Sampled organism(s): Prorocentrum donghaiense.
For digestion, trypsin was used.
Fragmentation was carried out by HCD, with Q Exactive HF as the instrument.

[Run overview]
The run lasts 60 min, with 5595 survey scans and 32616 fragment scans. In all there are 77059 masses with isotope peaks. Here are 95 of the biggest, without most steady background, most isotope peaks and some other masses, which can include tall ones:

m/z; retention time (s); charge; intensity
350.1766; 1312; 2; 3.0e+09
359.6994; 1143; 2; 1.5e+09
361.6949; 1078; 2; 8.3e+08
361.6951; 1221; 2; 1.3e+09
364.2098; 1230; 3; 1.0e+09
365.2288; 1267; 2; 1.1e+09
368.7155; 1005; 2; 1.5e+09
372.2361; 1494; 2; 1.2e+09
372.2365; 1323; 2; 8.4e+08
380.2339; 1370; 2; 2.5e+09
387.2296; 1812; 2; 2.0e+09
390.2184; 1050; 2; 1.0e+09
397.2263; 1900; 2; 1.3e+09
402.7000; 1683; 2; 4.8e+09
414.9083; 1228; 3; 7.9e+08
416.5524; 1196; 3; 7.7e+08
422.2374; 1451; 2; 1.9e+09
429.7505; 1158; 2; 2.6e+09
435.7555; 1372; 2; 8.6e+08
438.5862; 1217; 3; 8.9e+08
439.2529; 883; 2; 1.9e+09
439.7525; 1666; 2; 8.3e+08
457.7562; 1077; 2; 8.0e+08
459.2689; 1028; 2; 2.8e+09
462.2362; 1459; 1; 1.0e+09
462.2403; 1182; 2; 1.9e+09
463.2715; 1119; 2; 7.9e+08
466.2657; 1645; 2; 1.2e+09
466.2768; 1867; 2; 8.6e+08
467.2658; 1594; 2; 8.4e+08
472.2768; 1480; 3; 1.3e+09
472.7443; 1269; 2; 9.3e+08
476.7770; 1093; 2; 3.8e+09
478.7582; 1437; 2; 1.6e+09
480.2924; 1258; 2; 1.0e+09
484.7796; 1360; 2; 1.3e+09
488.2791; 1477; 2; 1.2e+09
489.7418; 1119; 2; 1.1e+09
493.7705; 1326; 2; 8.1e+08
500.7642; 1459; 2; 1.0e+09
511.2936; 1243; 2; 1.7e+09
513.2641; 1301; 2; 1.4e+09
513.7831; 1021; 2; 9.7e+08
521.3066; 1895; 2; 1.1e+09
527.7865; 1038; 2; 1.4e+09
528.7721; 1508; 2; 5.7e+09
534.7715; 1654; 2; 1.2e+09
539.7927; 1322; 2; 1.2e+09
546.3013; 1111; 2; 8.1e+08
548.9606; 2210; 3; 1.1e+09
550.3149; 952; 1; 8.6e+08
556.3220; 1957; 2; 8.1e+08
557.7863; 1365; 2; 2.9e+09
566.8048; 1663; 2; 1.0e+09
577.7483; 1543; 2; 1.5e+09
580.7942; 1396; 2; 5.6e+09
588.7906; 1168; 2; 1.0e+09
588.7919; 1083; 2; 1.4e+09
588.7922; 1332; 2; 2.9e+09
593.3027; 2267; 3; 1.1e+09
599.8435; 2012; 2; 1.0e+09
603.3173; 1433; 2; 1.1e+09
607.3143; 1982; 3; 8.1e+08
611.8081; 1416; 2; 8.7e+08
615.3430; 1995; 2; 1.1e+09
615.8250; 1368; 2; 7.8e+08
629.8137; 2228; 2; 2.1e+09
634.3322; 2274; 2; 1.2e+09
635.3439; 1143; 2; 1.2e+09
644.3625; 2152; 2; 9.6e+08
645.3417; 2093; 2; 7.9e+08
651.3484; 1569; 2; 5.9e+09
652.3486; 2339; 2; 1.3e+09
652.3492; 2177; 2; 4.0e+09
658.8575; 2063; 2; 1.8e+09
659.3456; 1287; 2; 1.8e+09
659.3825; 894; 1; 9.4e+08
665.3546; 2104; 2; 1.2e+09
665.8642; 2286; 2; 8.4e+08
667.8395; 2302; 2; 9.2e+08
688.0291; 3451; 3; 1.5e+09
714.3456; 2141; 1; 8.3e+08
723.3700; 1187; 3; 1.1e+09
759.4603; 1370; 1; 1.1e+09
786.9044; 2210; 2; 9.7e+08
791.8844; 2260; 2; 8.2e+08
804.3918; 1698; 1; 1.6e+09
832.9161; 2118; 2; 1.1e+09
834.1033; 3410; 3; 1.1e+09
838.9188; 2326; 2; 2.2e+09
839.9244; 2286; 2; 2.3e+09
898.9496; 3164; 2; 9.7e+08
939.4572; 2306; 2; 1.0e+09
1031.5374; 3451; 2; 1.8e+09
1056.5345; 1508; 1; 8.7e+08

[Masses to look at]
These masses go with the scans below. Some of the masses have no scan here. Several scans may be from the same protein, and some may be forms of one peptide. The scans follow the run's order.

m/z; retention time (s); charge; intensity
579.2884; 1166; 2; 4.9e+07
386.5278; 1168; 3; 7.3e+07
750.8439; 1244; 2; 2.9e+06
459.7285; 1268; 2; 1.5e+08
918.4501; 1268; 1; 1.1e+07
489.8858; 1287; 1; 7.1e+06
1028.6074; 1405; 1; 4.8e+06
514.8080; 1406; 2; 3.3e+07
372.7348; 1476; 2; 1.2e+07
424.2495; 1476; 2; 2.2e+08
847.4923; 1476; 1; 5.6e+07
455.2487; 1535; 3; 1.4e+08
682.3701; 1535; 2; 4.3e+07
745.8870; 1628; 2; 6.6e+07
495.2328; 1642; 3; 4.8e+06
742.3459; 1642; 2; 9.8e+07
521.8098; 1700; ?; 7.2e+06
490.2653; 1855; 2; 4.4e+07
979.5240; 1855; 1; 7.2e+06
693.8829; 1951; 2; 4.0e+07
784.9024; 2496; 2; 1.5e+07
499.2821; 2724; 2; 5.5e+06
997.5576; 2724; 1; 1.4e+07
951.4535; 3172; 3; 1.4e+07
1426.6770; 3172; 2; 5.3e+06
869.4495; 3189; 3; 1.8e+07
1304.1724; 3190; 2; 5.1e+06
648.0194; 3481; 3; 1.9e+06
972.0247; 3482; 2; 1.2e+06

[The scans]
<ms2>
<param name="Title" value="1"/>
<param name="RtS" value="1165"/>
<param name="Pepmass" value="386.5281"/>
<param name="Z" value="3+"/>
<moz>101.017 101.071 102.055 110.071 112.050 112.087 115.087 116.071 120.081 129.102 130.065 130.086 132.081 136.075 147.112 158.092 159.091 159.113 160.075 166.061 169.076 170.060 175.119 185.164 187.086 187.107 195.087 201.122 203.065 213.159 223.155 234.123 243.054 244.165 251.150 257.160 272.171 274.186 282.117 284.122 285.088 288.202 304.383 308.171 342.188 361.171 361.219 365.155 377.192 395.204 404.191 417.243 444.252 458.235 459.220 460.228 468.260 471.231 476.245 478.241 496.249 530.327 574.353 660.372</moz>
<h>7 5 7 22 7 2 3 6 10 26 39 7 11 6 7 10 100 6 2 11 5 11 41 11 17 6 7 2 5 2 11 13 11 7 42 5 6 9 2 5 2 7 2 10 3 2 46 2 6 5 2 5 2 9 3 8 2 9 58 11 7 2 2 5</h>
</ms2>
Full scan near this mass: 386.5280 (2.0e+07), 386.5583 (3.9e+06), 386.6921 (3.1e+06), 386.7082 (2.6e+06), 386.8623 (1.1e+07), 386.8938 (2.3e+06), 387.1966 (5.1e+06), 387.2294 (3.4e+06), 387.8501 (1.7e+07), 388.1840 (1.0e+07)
Peak annotations:
175.119  y1 +R
274.186  y2 +V
361.219  y3 +S
476.245  y4 +D
251.150  b2 +LH
308.171  b3 +G
395.204  b4 +S
496.249  b5 +T
158.092  y1-NH3
257.160  y2-NH3
458.235  y4-H2O
459.220  y4-NH3
377.192  b4-H2O
478.241  b5-H2O
223.155  a2
159.113  internal SV-CO
187.107  internal SV
195.087  internal HG
203.065  internal DS
282.117  internal HGS
110.071  imm H
112.087  imm R-NH3
159.091  imm W
ID: LHGSTWDSVR
ID confidence: 99%
Other candidates: none found
Source protein: Poly [ADP-ribose] polymerase (PCOR1329_LOCUS13593, A0ABN9QNU3, Prorocentrum cordatum)

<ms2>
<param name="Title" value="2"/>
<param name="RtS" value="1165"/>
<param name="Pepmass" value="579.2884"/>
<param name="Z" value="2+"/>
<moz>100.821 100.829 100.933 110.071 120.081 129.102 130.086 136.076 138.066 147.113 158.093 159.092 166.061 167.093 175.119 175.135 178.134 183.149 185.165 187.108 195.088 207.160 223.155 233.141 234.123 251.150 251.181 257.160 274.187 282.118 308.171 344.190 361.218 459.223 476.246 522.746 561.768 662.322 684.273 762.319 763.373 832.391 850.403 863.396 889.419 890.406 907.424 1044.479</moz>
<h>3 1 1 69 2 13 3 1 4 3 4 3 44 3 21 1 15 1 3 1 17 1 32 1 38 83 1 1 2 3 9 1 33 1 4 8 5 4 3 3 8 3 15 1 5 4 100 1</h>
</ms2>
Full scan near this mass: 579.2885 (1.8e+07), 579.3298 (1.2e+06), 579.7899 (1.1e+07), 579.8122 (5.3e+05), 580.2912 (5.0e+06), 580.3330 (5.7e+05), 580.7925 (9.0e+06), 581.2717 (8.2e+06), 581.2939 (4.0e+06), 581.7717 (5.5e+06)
The same neutral mass as scan 1, at another charge and at about the same time. The peaks in common include that scan's b2, b3, y1, y2, y3 and y4.
Peak annotations:
175.119  y1 +R
274.187  y2 +V
361.218  y3 +S
476.246  y4 +D
662.322  y5 +W
763.373  y6 +T
850.403  y7 +S
907.424  y8 +G
1044.479  y9 +H
522.746  y9^2+
251.150  b2 +LH
308.171  b3 +G
158.093  y1-NH3
257.160  y2-NH3
344.190  y3-NH3
459.223  y4-NH3
832.391  y7-H2O
889.419  y8-H2O
890.406  y8-NH3
233.141  b2-H2O
223.155  a2
167.093  internal HG-CO
187.108  internal SV
195.088  internal HG
282.118  internal HGS
110.071  imm H
159.092  imm W
ID: LHGSTWDSVR
ID confidence: 99%
Other candidates: none found
Source protein: Poly [ADP-ribose] polymerase (PCOR1329_LOCUS13593, A0ABN9QNU3, Prorocentrum cordatum)

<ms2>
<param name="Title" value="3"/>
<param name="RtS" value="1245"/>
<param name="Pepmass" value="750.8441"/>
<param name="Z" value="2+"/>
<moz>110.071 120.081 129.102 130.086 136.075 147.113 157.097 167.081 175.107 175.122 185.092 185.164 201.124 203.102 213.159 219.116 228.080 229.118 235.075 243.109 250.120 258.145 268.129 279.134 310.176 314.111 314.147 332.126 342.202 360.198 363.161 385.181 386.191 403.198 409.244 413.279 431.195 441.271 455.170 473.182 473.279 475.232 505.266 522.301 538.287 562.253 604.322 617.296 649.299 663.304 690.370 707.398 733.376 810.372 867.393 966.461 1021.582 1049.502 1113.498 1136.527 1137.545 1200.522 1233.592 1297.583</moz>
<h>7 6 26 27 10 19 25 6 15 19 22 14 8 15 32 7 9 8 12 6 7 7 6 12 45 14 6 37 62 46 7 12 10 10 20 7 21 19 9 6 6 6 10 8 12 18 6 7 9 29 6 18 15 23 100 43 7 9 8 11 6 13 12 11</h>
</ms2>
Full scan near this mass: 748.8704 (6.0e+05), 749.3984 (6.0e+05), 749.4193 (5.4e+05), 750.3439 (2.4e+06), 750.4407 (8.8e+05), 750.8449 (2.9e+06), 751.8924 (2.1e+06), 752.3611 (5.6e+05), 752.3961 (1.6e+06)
Peak annotations:
360.198  y3 +GQR
562.253  y5 +SD
663.304  y6 +T
810.372  y7 +F
867.393  y8 +G
966.461  y9 +V
1113.498  y10 +M[Oxidation]
1200.522  y11 +S
1297.583  y12 +P
649.299  y12^2+
203.102  b2 +TT
1049.502  y10-CH4SO
1136.527  y11-CH4SO
617.296  y12-CH4SO^2+
185.092  b2-H2O
175.107  a2
332.126  internal PSM[Oxidation]
431.195  internal PSM[Oxidation]V
120.081  imm F
ID: TTPSM[Oxidation]VGFTSDGQR with an M+1 precursor
ID confidence: 99%
Other candidates: none found
Source protein: a variant or close relative of Uncharacterized protein (PCOR1329_LOCUS76463, A0ABN9XGD5, Prorocentrum cordatum)

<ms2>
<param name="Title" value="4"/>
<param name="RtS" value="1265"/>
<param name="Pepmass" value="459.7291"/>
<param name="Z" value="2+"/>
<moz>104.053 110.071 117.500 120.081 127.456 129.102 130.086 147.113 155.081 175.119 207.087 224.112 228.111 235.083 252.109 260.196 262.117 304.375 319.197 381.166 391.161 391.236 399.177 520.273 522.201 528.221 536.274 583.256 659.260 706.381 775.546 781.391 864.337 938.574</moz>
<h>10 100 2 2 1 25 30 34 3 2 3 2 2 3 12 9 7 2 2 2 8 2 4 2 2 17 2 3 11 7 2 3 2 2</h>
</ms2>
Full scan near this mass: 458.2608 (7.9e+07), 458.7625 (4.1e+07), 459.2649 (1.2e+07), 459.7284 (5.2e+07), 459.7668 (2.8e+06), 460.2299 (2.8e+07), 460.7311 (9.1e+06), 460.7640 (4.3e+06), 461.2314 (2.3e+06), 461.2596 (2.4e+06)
Peak annotations:
147.113  y1 +K
260.196  y2 +L
391.236  y3 +M
781.391  y6 +NFE
252.109  b2 +HN
399.177  b3 +F
528.221  b4 +E
659.260  b5 +M
129.102  y1-H2O
130.086  y1-NH3
235.083  b2-NH3
381.166  b3-H2O
224.112  a2
262.117  internal NF
391.161  internal NFE
522.201  internal NFEM
104.053  imm M
110.071  imm H
120.081  imm F
ID: HNFEMLK
ID confidence: 99%
Other candidates: none found
Source protein: Reverse transcriptase Ty1/copia-type domain-containing protein (PCOR1329_LOCUS67118, A0ABN9WKJ1, Prorocentrum cordatum)

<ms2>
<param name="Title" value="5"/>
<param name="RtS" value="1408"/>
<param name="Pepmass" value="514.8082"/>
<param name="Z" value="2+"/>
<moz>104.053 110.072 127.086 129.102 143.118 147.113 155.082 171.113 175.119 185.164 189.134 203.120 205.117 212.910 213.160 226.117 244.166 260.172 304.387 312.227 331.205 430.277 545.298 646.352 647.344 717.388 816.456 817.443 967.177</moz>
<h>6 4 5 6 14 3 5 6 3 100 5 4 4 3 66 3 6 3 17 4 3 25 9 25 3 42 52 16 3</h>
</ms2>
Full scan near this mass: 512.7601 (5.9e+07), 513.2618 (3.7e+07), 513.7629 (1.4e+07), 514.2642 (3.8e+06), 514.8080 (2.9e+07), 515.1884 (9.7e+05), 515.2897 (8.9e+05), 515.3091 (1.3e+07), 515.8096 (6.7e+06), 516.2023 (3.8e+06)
Peak annotations:
175.119  y1 +R
331.205  y3 +VG
430.277  y4 +V
545.298  y5 +D
646.352  y6 +T
717.388  y7 +A
816.456  y8 +V
213.160  b2 +VL
312.227  b3 +V
185.164  a2
143.118  internal VA-CO
171.113  internal VA
ID: VLVATDVVGR
ID confidence: 99%
Other candidates: none found
Source protein: RNA helicase (PCOR1329_LOCUS48654, A0ABN9UHU5, Prorocentrum cordatum)

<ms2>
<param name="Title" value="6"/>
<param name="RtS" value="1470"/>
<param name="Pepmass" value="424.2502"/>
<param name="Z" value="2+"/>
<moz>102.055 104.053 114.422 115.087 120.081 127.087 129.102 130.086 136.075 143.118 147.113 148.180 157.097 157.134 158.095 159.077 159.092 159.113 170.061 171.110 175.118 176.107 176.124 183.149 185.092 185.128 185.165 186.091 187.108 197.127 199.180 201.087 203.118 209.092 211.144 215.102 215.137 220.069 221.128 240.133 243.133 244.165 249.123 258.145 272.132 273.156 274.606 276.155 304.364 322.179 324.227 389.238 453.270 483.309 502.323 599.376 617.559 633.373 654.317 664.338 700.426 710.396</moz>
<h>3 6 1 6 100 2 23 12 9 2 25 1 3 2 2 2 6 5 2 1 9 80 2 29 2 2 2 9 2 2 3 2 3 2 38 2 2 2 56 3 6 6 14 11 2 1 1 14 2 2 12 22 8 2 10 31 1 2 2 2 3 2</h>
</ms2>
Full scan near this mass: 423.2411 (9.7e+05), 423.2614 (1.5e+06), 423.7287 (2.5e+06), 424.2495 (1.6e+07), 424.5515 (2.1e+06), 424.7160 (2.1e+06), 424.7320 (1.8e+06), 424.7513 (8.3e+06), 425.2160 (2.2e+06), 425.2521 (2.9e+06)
Peak annotations:
147.113  y1 +K
276.155  y2 +E
389.238  y3 +I
502.323  y4 +I
599.376  y5 +P
700.426  y6 +T
249.123  b2 +FT
129.102  y1-H2O
130.086  y1-NH3
258.145  y2-H2O
221.128  a2
183.149  internal PI-CO
211.144  internal PI
215.137  internal IE-CO
243.133  internal IE
324.227  internal PII
453.270  internal PIIE
102.055  imm E
120.081  imm F
ID: FTPIIEK
ID confidence: 99%
Other candidates: none found
Source protein: Uncharacterized protein (PCOR1329_LOCUS46941, A0ABN9UB51, Prorocentrum cordatum)

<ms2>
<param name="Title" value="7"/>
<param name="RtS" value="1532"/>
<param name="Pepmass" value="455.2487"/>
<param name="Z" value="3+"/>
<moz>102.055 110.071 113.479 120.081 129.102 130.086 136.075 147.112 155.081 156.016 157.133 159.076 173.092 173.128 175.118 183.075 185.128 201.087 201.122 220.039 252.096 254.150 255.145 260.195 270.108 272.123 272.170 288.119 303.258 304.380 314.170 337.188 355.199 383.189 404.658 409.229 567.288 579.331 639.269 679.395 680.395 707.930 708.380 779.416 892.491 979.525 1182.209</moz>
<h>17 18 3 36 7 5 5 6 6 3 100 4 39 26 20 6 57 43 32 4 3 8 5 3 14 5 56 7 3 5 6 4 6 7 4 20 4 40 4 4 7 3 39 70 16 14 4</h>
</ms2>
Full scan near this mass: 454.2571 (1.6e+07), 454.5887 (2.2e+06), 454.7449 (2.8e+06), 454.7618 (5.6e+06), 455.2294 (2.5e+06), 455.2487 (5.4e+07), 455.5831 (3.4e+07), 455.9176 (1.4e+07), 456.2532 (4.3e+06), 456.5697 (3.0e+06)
Peak annotations:
175.118  y1 +R
272.170  y2 +P
409.229  y3 +H
579.331  y5 +GL
708.380  y6 +E
779.416  y7 +A
892.491  y8 +L
979.525  y9 +S
185.128  b2 +LA
314.170  b3 +E
255.145  y2-NH3
157.133  a2
159.076  internal AS
173.092  internal AE-CO
173.128  internal SL-CO
183.075  internal AE-H2O
201.087  internal AE
201.122  internal SL
270.108  internal EAS-H2O
272.123  internal AEA
288.119  internal EAS
102.055  imm E
110.071  imm H
ID: LAEASLAEGLHPR
ID confidence: 99%
Other candidates: none found
Source protein: T-complex protein 1 subunit zeta (PCOR1329_LOCUS58610, A0ABN9VJF4, Prorocentrum cordatum)

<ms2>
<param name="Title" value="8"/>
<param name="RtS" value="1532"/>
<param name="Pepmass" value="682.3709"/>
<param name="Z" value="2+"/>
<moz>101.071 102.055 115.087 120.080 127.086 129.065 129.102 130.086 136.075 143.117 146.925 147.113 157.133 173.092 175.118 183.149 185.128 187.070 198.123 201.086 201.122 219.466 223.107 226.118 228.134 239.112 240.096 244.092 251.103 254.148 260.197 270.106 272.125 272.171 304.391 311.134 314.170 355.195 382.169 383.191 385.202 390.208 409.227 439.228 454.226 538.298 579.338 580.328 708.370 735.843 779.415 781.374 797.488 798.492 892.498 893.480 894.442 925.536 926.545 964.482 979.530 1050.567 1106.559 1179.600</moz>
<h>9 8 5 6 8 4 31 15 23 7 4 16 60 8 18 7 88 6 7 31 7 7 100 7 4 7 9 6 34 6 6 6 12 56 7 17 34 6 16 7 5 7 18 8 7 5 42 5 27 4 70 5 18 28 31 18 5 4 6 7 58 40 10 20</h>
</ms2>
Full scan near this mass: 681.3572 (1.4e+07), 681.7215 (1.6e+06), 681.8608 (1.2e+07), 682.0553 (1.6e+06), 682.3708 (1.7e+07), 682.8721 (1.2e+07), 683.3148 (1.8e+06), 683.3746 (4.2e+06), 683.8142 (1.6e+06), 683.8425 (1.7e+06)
Same neutral mass as scan 7, in a different charge state and at about the same time. The peaks in common include scan 7's y1, y2, y3, y5, y6, y7, y8 and y9.
Peak annotations:
175.118  y1 +R
272.171  y2 +P
409.227  y3 +H
579.338  y5 +GL
708.370  y6 +E
779.415  y7 +A
390.208  y7^2+
892.498  y8 +L
979.530  y9 +S
1050.567  y10 +A
1179.600  y11 +E
185.128  b2 +LA
314.170  b3 +E
385.202  b4 +A
454.226  b5-H2O
157.133  a2
173.092  internal AE-CO
187.070  internal EG
201.086  internal AE
201.122  internal SL
272.125  internal AEA
102.055  imm E
ID: LAEASLAEGLHPR
ID confidence: 99%
Other candidates: none found
Source protein: T-complex protein 1 subunit zeta (PCOR1329_LOCUS58610, A0ABN9VJF4, Prorocentrum cordatum)

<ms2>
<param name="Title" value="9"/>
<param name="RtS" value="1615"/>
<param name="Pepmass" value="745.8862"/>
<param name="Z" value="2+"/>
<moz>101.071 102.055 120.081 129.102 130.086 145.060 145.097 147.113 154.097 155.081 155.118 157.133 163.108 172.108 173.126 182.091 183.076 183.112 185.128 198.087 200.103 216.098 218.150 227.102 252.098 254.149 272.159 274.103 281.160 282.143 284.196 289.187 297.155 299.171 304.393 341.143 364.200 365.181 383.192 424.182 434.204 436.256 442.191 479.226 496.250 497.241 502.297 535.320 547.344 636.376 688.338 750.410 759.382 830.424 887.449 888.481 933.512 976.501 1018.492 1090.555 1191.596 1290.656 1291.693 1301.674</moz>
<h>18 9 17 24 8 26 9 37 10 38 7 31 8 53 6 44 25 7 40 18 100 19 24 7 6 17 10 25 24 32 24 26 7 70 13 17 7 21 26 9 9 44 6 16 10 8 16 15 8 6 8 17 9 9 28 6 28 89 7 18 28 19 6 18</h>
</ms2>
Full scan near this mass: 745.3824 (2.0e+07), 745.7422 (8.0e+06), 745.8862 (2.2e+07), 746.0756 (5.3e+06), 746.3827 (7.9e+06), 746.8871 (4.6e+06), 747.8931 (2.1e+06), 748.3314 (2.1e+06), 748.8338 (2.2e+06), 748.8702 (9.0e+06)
Peak annotations:
147.113  y1 +K
218.150  y2 +A
289.187  y3 +A
436.256  y4 +F
535.320  y5 +V
636.376  y6 +T
750.410  y7 +N
976.501  y9 +PE
1090.555  y10 +N
1191.596  y11 +T
1290.656  y12 +V
200.103  b2 +QA
299.171  b3 +V
129.102  y1-H2O
130.086  y1-NH3
272.159  y3-NH3
182.091  b2-H2O
183.076  b2-NH3
281.160  b3-H2O
282.143  b3-NH3
383.192  b4-NH3
496.250  b5-H2O
497.241  b5-NH3
101.071  a1
172.108  a2
198.087  internal TN-H2O
216.098  internal TN
227.102  internal PE
341.143  internal NPE
442.191  internal TNPE
102.055  imm E
120.081  imm F
ID: QAVTNPENTVFAAK with an M+1 precursor
ID confidence: 99%
Other candidates: none found
Source protein: Uncharacterized protein (PCOR1329_LOCUS76463, A0ABN9XGD5, Prorocentrum cordatum)

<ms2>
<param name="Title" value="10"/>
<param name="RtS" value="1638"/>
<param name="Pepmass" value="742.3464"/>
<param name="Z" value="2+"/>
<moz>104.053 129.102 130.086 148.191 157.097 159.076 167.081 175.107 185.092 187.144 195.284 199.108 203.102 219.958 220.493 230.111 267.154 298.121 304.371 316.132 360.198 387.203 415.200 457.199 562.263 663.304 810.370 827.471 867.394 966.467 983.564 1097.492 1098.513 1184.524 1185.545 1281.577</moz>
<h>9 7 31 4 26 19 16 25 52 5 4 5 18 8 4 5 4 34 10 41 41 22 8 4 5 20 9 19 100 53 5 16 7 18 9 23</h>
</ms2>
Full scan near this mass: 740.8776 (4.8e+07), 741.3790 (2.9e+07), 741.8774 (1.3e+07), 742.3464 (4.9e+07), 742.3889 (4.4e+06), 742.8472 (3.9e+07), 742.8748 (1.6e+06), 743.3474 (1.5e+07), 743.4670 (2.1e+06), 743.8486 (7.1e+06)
Peak annotations:
360.198  y3 +GQR
562.263  y5 +SD
663.304  y6 +T
810.370  y7 +F
867.394  y8 +G
966.467  y9 +V
1097.492  y10 +M
1184.524  y11 +S
1281.577  y12 +P
203.102  b2 +TT
185.092  b2-H2O
175.107  a2
129.102  internal VG-CO
157.097  internal VG
199.108  internal TP
298.121  internal PSM-H2O
316.132  internal PSM
415.200  internal PSMV
104.053  imm M
ID: TTPSMVGFTSDGQR
ID confidence: 99%
Other candidates: none found
Source protein: a variant or close relative of Uncharacterized protein (PCOR1329_LOCUS76463, A0ABN9XGD5, Prorocentrum cordatum)

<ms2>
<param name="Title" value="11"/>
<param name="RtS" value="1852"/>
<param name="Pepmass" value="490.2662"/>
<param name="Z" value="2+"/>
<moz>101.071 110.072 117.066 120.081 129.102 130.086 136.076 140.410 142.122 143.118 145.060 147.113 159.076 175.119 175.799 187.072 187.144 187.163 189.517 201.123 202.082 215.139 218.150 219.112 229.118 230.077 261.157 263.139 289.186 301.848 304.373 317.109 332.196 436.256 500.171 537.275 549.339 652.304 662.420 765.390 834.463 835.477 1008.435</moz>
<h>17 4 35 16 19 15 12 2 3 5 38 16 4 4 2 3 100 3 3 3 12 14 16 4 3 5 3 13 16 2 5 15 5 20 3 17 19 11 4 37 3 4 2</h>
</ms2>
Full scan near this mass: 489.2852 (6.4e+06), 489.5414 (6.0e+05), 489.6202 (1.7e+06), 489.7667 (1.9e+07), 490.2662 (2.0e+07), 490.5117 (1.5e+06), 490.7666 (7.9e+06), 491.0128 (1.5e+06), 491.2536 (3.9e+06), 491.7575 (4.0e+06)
Peak annotations:
147.113  y1 +K
218.150  y2 +A
289.186  y3 +A
436.256  y4 +F
549.339  y5 +L
662.420  y6 +I
834.463  y8 +GD
145.060  b2 +SG
202.082  b3 +G
317.109  b4 +D
129.102  y1-H2O
130.086  y1-NH3
201.123  y2-NH3
117.066  a2
219.112  internal FA
229.118  internal DI
230.077  internal GGD
261.157  internal LF
332.196  internal LFA
120.081  imm F
ID: SGGDILFAAK with an M+1 precursor
ID confidence: 99%
Other candidates: none found
Source protein: Opine dehydrogenase domain-containing protein (PCOR1329_LOCUS15745, A0ABN9QYK9, Prorocentrum cordatum)

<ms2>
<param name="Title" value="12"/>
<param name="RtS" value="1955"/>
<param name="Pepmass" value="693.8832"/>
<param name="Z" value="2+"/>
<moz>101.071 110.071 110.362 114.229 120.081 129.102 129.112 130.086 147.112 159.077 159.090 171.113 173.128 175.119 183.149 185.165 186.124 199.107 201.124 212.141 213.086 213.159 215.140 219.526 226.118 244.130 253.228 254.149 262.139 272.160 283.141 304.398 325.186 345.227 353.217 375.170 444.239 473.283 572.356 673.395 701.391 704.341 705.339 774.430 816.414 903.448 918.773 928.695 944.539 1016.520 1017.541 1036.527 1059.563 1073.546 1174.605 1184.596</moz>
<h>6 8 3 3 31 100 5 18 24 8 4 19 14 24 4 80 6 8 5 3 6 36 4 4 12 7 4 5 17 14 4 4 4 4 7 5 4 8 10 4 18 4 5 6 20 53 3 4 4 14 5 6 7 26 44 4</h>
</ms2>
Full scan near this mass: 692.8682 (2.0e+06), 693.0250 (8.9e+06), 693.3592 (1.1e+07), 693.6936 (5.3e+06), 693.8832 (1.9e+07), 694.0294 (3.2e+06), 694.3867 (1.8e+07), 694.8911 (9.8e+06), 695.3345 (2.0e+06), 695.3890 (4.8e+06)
Peak annotations:
175.119  y1 +R
345.227  y3 +AV
473.283  y4 +Q
572.356  y5 +V
701.391  y6 +E
816.414  y7 +D
903.448  y8 +S
1016.520  y9 +L
1073.546  y10 +G
1174.605  y11 +T
213.159  b2 +VL
353.217  b4-H2O
185.165  a2
159.077  internal TG
171.113  internal GL
173.128  internal LS-CO
201.124  internal LS
215.140  internal LT
254.149  internal LTG-H2O
272.160  internal LTG
101.071  imm Q
129.112  imm R
ID: VLTGLSDEVQAVR
ID confidence: 99%
Other candidates: none found
Source protein: Opine dehydrogenase domain-containing protein (PCOR1329_LOCUS15745, A0ABN9QYK9, Prorocentrum cordatum)

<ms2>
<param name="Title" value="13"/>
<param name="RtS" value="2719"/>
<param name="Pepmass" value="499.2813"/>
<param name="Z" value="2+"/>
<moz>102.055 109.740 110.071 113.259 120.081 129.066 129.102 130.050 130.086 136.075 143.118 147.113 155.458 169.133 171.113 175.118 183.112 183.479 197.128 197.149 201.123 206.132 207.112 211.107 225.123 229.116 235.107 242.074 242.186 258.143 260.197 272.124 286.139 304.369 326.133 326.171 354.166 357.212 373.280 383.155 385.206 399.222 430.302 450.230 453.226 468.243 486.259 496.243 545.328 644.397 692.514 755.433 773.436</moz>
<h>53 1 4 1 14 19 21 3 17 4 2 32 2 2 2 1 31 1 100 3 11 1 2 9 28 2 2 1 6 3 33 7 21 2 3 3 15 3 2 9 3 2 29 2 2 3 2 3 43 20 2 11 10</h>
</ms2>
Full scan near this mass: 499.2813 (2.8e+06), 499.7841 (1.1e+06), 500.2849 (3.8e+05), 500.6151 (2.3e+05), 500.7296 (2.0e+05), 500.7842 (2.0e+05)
Peak annotations:
147.113  y1 +K
260.197  y2 +L
373.280  y3 +L
430.302  y4 +G
545.328  y5 +D
644.397  y6 +V
773.436  y7 +E
225.123  b2 +[Gln->pyro-Glu]-QI
354.166  b3 +E
129.102  y1-H2O
130.086  y1-NH3
242.186  y2-H2O
755.433  y7-H2O
207.112  b2-H2O
197.128  a2
326.171  a3
143.118  internal GL-CO
171.113  internal GL
201.123  internal EV-CO
211.107  internal EV-H2O
229.116  internal EV
272.124  internal VDG
286.139  internal DGL
385.206  internal VDGL
399.222  internal DGLL
102.055  imm E
ID: [Gln->pyro-Glu]-QIEVDGLLK
ID confidence: 99%
Other candidates: none found
Source protein: Uncharacterized protein (PCOR1329_LOCUS46941, A0ABN9UB51, Prorocentrum cordatum)

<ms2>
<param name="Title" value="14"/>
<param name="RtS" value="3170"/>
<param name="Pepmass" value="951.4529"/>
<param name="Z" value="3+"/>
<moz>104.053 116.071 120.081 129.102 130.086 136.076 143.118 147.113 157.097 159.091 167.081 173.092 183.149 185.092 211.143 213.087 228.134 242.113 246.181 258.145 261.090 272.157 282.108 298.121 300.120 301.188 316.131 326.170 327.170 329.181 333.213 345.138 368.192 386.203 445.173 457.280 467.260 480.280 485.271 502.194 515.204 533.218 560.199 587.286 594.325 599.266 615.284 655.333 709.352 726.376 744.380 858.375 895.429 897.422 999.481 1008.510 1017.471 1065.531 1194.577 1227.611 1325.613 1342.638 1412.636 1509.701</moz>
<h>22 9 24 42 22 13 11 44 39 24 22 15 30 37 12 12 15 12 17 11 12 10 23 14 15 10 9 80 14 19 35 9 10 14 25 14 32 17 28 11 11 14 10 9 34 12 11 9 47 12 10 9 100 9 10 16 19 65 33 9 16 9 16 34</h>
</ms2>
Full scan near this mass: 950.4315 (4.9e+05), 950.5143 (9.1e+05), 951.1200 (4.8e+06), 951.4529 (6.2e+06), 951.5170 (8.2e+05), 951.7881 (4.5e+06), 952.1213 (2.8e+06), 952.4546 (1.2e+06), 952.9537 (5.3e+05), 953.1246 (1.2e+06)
Peak annotations:
147.113  y1 +K
246.181  y2 +V
333.213  y3 +S
480.280  y4 +F
594.325  y5 +N
709.352  y6 +D
895.429  y7 +W
1008.510  y8 +I
1065.531  y9 +G
1194.577  y10 +E
1412.636  y12 +AM[Oxidation]
1509.701  y13 +P
157.097  b2 +GV
228.134  b3 +A
329.181  b4 +T
386.203  b5 +G
485.271  b6 +V
744.380  b9 +STA
1017.471  b12 +TGD
1227.611  b14 +PI
1342.638  b15 +D
130.086  y1-NH3
368.192  b5-H2O
467.260  b6-H2O
655.333  b8-H2O
726.376  b9-H2O
999.481  b12-H2O
129.102  a2
301.188  a4
173.092  internal AT
183.149  internal PI-CO
185.092  internal DP-CO
211.143  internal PI
213.087  internal DP
258.145  internal TGV
272.157  internal VAT
316.131  internal PAM[Oxidation]
326.170  internal DPI
345.138  internal ATGD
445.173  internal PAM[Oxidation]E
502.194  internal PAM[Oxidation]EG
104.053  imm M
120.081  imm F
159.091  imm W
ID: GVATGVSTATGDPIDPAM[Oxidation]EGIWDNFSVK with an M+1 precursor
ID confidence: 70%
Other candidates: GVATGVSTATGDPIDP[Oxidation]AMEGIWDNFSVK with an M+1 precursor (25%)
Same sequence; the site is what is uncertain.
Source protein: T-complex protein 1 subunit zeta (PCOR1329_LOCUS58610, A0ABN9VJF4, Prorocentrum cordatum)

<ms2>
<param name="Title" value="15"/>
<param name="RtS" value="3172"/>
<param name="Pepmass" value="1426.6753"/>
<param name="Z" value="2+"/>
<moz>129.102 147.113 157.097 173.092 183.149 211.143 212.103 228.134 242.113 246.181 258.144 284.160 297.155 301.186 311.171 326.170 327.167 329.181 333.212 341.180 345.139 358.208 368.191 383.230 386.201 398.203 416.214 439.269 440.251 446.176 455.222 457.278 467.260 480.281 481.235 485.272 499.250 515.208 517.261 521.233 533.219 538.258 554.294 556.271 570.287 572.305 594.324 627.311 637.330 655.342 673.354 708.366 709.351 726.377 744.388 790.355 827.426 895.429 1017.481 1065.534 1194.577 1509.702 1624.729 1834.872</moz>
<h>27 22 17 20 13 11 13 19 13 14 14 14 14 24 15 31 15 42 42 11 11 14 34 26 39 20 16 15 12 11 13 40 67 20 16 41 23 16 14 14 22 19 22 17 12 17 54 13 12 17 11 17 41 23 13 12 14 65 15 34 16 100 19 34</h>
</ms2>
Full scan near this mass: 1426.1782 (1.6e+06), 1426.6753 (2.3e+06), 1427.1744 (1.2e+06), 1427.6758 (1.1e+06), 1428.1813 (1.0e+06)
Peak annotations:
147.113  y1 +K
246.181  y2 +V
333.212  y3 +S
480.281  y4 +F
594.324  y5 +N
709.351  y6 +D
895.429  y7 +W
1065.534  y9 +GI
1194.577  y10 +E
1509.702  y13 +PAM[Oxidation]
1624.729  y14 +D
1834.872  y16 +PI
157.097  b2 +GV
228.134  b3 +A
329.181  b4 +T
386.201  b5 +G
485.272  b6 +V
572.305  b7 +S
673.354  b8 +T
744.388  b9 +A
1017.481  b12 +TGD
311.171  b4-H2O
368.191  b5-H2O
467.260  b6-H2O
554.294  b7-H2O
655.342  b8-H2O
726.377  b9-H2O
827.426  b10-H2O
129.102  a2
301.186  a4
358.208  a5
457.278  a6
173.092  internal AT
183.149  internal PI-CO
211.143  internal PI
258.144  internal TGV
326.170  internal DPI
345.139  internal ATGD
ID: GVATGVSTATGDPIDPAM[Oxidation]EGIWDNFSVK with an M+1 precursor
ID confidence: 95%
Other candidates: GVATGVSTATGDPIDP[Oxidation]AMEGIWDNFSVK with an M+1 precursor (5%)
Same sequence; the site is what is uncertain.
Source protein: T-complex protein 1 subunit zeta (PCOR1329_LOCUS58610, A0ABN9VJF4, Prorocentrum cordatum)

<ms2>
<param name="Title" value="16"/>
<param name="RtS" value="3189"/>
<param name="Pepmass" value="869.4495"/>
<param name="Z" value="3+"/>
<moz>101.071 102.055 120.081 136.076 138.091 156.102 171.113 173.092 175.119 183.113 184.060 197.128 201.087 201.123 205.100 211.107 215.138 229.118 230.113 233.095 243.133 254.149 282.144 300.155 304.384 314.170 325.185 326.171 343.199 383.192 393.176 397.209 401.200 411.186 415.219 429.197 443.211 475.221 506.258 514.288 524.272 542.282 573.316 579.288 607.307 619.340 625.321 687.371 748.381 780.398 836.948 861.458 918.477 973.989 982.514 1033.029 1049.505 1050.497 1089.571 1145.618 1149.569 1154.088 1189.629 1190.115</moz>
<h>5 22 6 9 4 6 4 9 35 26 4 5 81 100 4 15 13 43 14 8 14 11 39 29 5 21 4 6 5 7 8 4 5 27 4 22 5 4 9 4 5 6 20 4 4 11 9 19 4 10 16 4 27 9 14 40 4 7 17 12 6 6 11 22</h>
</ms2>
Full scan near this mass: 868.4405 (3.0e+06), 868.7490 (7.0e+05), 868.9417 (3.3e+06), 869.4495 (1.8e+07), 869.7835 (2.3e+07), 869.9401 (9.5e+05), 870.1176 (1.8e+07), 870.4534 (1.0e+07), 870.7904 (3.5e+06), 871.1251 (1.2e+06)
Peak annotations:
175.119  y1 +R
506.258  y4 +TTE
619.340  y5 +L
748.381  y6 +E
861.458  y7 +I
1145.618  y10 +AGR
573.316  y10^2+
687.371  y12^2+ +LD
780.398  y14^2+ +AD
836.948  y15^2+ +I
918.477  y16^2+ +Y
982.514  y17^2+ +Q
1033.029  y18^2+ +T
1089.571  y19^2+ +L
1154.088  y20^2+ +E
229.118  b2 +EV
300.155  b3 +A
429.197  b4 +E
542.282  b5 +L
973.989  y17-NH3^2+
211.107  b2-H2O
282.144  b3-H2O
411.186  b4-H2O
524.272  b5-H2O
625.321  b6-H2O
102.055  a1
201.123  a2
401.200  a4
514.288  a5
171.113  internal VA
173.092  internal AE-CO
197.128  internal LT-H2O
201.087  internal AE
215.138  internal LT
230.113  internal TQ
243.133  internal EL
314.170  internal AEL
325.185  internal LTQ-H2O
343.199  internal LTQ
393.176  internal TQY
415.219  internal AELT
101.071  imm Q
136.076  imm Y
ID: EVAELTQYIADLDAGRIELTTER
ID confidence: 99%
Other candidates: none found
Source protein: Uncharacterized protein (PCOR1329_LOCUS46941, A0ABN9UB51, Prorocentrum cordatum)

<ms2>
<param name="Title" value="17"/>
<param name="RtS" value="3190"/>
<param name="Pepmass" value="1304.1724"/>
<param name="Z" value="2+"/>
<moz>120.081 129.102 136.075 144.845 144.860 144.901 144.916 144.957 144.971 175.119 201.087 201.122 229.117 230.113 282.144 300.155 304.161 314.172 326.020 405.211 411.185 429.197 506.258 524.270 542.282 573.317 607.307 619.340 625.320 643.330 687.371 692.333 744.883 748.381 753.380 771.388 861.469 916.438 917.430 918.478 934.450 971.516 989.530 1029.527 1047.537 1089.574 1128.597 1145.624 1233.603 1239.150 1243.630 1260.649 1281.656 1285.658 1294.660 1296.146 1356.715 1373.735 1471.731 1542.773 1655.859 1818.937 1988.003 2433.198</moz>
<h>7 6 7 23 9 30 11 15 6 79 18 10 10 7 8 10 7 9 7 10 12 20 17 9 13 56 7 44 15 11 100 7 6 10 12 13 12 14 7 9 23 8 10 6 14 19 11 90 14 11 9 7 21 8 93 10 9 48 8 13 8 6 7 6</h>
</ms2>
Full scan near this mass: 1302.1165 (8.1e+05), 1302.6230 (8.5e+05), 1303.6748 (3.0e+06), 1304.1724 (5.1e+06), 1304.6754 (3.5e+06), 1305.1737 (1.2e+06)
Peak annotations:
175.119  y1 +R
304.161  y2 +E
405.211  y3 +T
506.258  y4 +T
619.340  y5 +L
748.381  y6 +E
861.469  y7 +I
1145.624  y10 +AGR
1260.649  y11 +D
1373.735  y12 +L
687.371  y12^2+
744.883  y13^2+ +D
918.478  y16^2+ +YIA
1089.574  y19^2+ +LTQ
1239.150  y22^2+ +VAE
229.117  b2 +EV
300.155  b3 +A
429.197  b4 +E
542.282  b5 +L
643.330  b6 +T
771.388  b7 +Q
934.450  b8 +Y
1047.537  b9 +I
1233.603  b11 +AD
1988.003  b18
1128.597  y10-NH3
1243.630  y11-NH3
1356.715  y12-NH3
1471.731  y13-NH3
1542.773  y14-NH3
1655.859  y15-NH3
1818.937  y16-NH3
282.144  b3-H2O
411.185  b4-H2O
524.270  b5-H2O
625.320  b6-H2O
753.380  b7-H2O
916.438  b8-H2O
917.430  b8-NH3
1029.527  b9-H2O
201.122  a2
1294.660  parent-H2O^2+
201.087  internal AE
230.113  internal TQ
314.172  internal AEL
136.075  imm Y
ID: EVAELTQYIADLDAGRIELTTER with an M+1 precursor
ID confidence: 99%
Other candidates: none found
Source protein: Uncharacterized protein (PCOR1329_LOCUS46941, A0ABN9UB51, Prorocentrum cordatum)

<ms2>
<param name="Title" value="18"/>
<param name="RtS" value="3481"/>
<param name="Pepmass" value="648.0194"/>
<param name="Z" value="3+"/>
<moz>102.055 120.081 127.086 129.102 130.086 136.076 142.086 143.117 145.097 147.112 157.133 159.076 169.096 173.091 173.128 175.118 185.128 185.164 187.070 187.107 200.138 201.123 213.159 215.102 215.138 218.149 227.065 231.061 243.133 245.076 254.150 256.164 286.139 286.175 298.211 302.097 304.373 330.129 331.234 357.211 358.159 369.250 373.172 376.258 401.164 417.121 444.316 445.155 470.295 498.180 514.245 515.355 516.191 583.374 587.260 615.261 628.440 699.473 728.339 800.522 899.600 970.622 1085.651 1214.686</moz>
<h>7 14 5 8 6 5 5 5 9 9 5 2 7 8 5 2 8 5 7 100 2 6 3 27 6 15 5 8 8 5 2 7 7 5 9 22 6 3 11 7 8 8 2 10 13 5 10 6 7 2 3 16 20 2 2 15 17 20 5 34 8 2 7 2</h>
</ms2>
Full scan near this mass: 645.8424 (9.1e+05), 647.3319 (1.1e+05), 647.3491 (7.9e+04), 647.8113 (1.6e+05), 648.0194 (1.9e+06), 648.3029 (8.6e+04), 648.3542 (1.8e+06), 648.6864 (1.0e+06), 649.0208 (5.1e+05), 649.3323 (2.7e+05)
Peak annotations:
147.112  y1 +K
218.149  y2 +A
331.234  y3 +L
444.316  y4 +L
515.355  y5 +A
628.440  y6 +L
699.473  y7 +A
800.522  y8 +T
899.600  y9 +V
970.622  y10 +A
1085.651  y11 +D
1214.686  y12 +E
215.102  b2 +DV
330.129  b3 +D
445.155  b4 +D
516.191  b5 +A
615.261  b6 +V
728.339  b7 +L
129.102  y1-H2O
130.086  y1-NH3
200.138  y2-H2O
201.123  y2-NH3
498.180  b5-H2O
187.107  a2
145.097  internal TA-CO
157.133  internal AL-CO
159.076  internal DA-CO
173.091  internal TA
185.128  internal AL
185.164  internal VL-CO
187.070  internal DA
213.159  internal VL
215.138  internal LE-CO
227.065  internal ED-H2O
231.061  internal DD
243.133  internal LE
245.076  internal ED
256.164  internal ALA
286.139  internal DAV
286.175  internal TAL
298.211  internal LAL
302.097  internal DDA
357.211  internal TALA
358.159  internal LED
369.250  internal ALAL
401.164  internal VDDA
102.055  imm E
ID: DVDDAVLEDAVTALALLAK
ID confidence: 99%
Other candidates: none found
Source protein: Armadillo repeat-containing protein 8 (PCOR1329_LOCUS37970, A0ABN9TDA3, Prorocentrum cordatum)

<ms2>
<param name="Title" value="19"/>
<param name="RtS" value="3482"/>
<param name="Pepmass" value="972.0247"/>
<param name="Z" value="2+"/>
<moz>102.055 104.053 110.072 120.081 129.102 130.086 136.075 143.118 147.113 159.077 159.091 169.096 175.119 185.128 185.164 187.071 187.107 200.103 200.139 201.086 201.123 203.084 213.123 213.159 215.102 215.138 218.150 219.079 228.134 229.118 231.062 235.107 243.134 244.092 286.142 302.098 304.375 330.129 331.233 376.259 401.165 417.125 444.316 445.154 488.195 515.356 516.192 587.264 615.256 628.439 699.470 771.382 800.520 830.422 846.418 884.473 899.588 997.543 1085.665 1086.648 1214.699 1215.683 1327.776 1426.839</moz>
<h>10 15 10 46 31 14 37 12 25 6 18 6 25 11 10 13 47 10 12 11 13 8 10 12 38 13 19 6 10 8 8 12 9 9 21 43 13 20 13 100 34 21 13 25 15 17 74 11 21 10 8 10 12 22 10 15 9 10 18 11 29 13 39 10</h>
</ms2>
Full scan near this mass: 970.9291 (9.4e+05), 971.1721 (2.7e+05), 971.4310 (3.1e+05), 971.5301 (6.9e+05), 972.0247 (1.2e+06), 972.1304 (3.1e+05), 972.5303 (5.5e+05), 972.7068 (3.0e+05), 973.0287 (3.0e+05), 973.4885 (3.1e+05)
Peak annotations:
147.113  y1 +K
218.150  y2 +A
331.233  y3 +L
444.316  y4 +L
515.356  y5 +A
628.439  y6 +L
699.470  y7 +A
800.520  y8 +T
899.588  y9 +V
1085.665  y11 +DA
1214.699  y12 +E
1327.776  y13 +L
1426.839  y14 +V
215.102  b2 +DV
330.129  b3 +D
445.154  b4 +D
516.192  b5 +A
615.256  b6 +V
129.102  y1-H2O
130.086  y1-NH3
200.139  y2-H2O
201.123  y2-NH3
187.107  a2
488.195  a5
587.264  a6
302.098  internal DDA
401.165  internal VDDA
102.055  imm E
ID: DVDDAVLEDAVTALALLAK with an M+1 precursor
ID confidence: 99%
Other candidates: none found
Source protein: Armadillo repeat-containing protein 8 (PCOR1329_LOCUS37970, A0ABN9TDA3, Prorocentrum cordatum)

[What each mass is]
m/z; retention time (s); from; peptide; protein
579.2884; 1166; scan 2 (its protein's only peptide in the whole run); LHGSTWDSVR; Poly [ADP-ribose] polymerase (A0ABN9QNU3) (rests on one peptide)
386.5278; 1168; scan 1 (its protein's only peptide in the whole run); LHGSTWDSVR; Poly [ADP-ribose] polymerase (A0ABN9QNU3) (rests on one peptide)
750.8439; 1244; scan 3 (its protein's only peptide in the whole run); TTPSM[Oxidation]VGFTSDGQR with an M+1 precursor; a variant or close relative of Uncharacterized protein (A0ABN9XGD5) (rests on one peptide)
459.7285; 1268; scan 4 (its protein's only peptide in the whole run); HNFEMLK; Reverse transcriptase Ty1/copia-type domain-containing protein (A0ABN9WKJ1) (rests on one peptide)
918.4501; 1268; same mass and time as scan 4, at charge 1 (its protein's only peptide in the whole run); HNFEMLK; Reverse transcriptase Ty1/copia-type domain-containing protein (A0ABN9WKJ1) (rests on one peptide)
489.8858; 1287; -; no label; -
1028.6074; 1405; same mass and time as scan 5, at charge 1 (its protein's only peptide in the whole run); VLVATDVVGR; RNA helicase (A0ABN9UHU5) (rests on one peptide)
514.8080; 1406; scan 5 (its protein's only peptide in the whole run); VLVATDVVGR; RNA helicase (A0ABN9UHU5) (rests on one peptide)
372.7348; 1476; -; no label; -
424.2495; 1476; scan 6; FTPIIEK; Uncharacterized protein (A0ABN9UB51)
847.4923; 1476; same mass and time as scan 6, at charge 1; FTPIIEK; Uncharacterized protein (A0ABN9UB51)
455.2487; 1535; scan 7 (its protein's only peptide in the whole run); LAEASLAEGLHPR; T-complex protein 1 subunit zeta (A0ABN9VJF4) (rests on one peptide)
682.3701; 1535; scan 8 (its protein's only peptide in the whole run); LAEASLAEGLHPR; T-complex protein 1 subunit zeta (A0ABN9VJF4) (rests on one peptide)
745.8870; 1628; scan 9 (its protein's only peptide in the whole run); QAVTNPENTVFAAK with an M+1 precursor; Uncharacterized protein (A0ABN9XGD5) (rests on one peptide)
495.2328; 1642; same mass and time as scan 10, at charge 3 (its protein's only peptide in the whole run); TTPSMVGFTSDGQR; a variant or close relative of Uncharacterized protein (A0ABN9XGD5) (rests on one peptide)
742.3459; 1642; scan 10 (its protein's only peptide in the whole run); TTPSMVGFTSDGQR; a variant or close relative of Uncharacterized protein (A0ABN9XGD5) (rests on one peptide)
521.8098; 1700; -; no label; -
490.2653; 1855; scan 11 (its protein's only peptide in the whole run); SGGDILFAAK with an M+1 precursor; Opine dehydrogenase domain-containing protein (A0ABN9QYK9) (rests on one peptide)
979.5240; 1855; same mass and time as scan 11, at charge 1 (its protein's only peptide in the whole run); SGGDILFAAK with an M+1 precursor; Opine dehydrogenase domain-containing protein (A0ABN9QYK9) (rests on one peptide)
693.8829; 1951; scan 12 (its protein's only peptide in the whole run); VLTGLSDEVQAVR; Opine dehydrogenase domain-containing protein (A0ABN9QYK9) (rests on one peptide)
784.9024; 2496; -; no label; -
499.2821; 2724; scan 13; [Gln->pyro-Glu]-QIEVDGLLK; Uncharacterized protein (A0ABN9UB51)
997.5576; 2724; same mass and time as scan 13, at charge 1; [Gln->pyro-Glu]-QIEVDGLLK; Uncharacterized protein (A0ABN9UB51)
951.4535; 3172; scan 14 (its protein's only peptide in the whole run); GVATGVSTATGDPIDPAM[Oxidation]EGIWDNFSVK with an M+1 precursor (site uncertain); T-complex protein 1 subunit zeta (A0ABN9VJF4) (rests on one peptide)
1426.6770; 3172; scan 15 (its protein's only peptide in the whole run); GVATGVSTATGDPIDPAM[Oxidation]EGIWDNFSVK with an M+1 precursor (site uncertain); T-complex protein 1 subunit zeta (A0ABN9VJF4) (rests on one peptide)
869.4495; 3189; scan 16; EVAELTQYIADLDAGRIELTTER; Uncharacterized protein (A0ABN9UB51)
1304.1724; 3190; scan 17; EVAELTQYIADLDAGRIELTTER with an M+1 precursor; Uncharacterized protein (A0ABN9UB51)
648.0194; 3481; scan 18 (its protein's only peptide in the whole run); DVDDAVLEDAVTALALLAK; Armadillo repeat-containing protein 8 (A0ABN9TDA3) (rests on one peptide)
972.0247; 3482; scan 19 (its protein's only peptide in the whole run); DVDDAVLEDAVTALALLAK with an M+1 precursor; Armadillo repeat-containing protein 8 (A0ABN9TDA3) (rests on one peptide)

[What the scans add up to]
- Scans 3, 9 and 10: 2 peptides of Uncharacterized protein (PCOR1329_LOCUS76463, A0ABN9XGD5, Prorocentrum cordatum) or of its close relatives.
- Scans 6, 13, 16 and 17: 3 peptides of Uncharacterized protein (PCOR1329_LOCUS46941, A0ABN9UB51, Prorocentrum cordatum). These scans cover residues 611-633, 951-957 and 1220-1228 of its 1275 residues.
- Scans 7, 8, 14 and 15: 2 peptides of T-complex protein 1 subunit zeta (PCOR1329_LOCUS58610, A0ABN9VJF4, Prorocentrum cordatum). These scans cover residues 48-60 and 423-450 of its 480 residues.
- Scans 11 and 12: 2 peptides of Opine dehydrogenase domain-containing protein (PCOR1329_LOCUS15745, A0ABN9QYK9, Prorocentrum cordatum). These scans cover residues 5-14 and 133-145 of its 478 residues.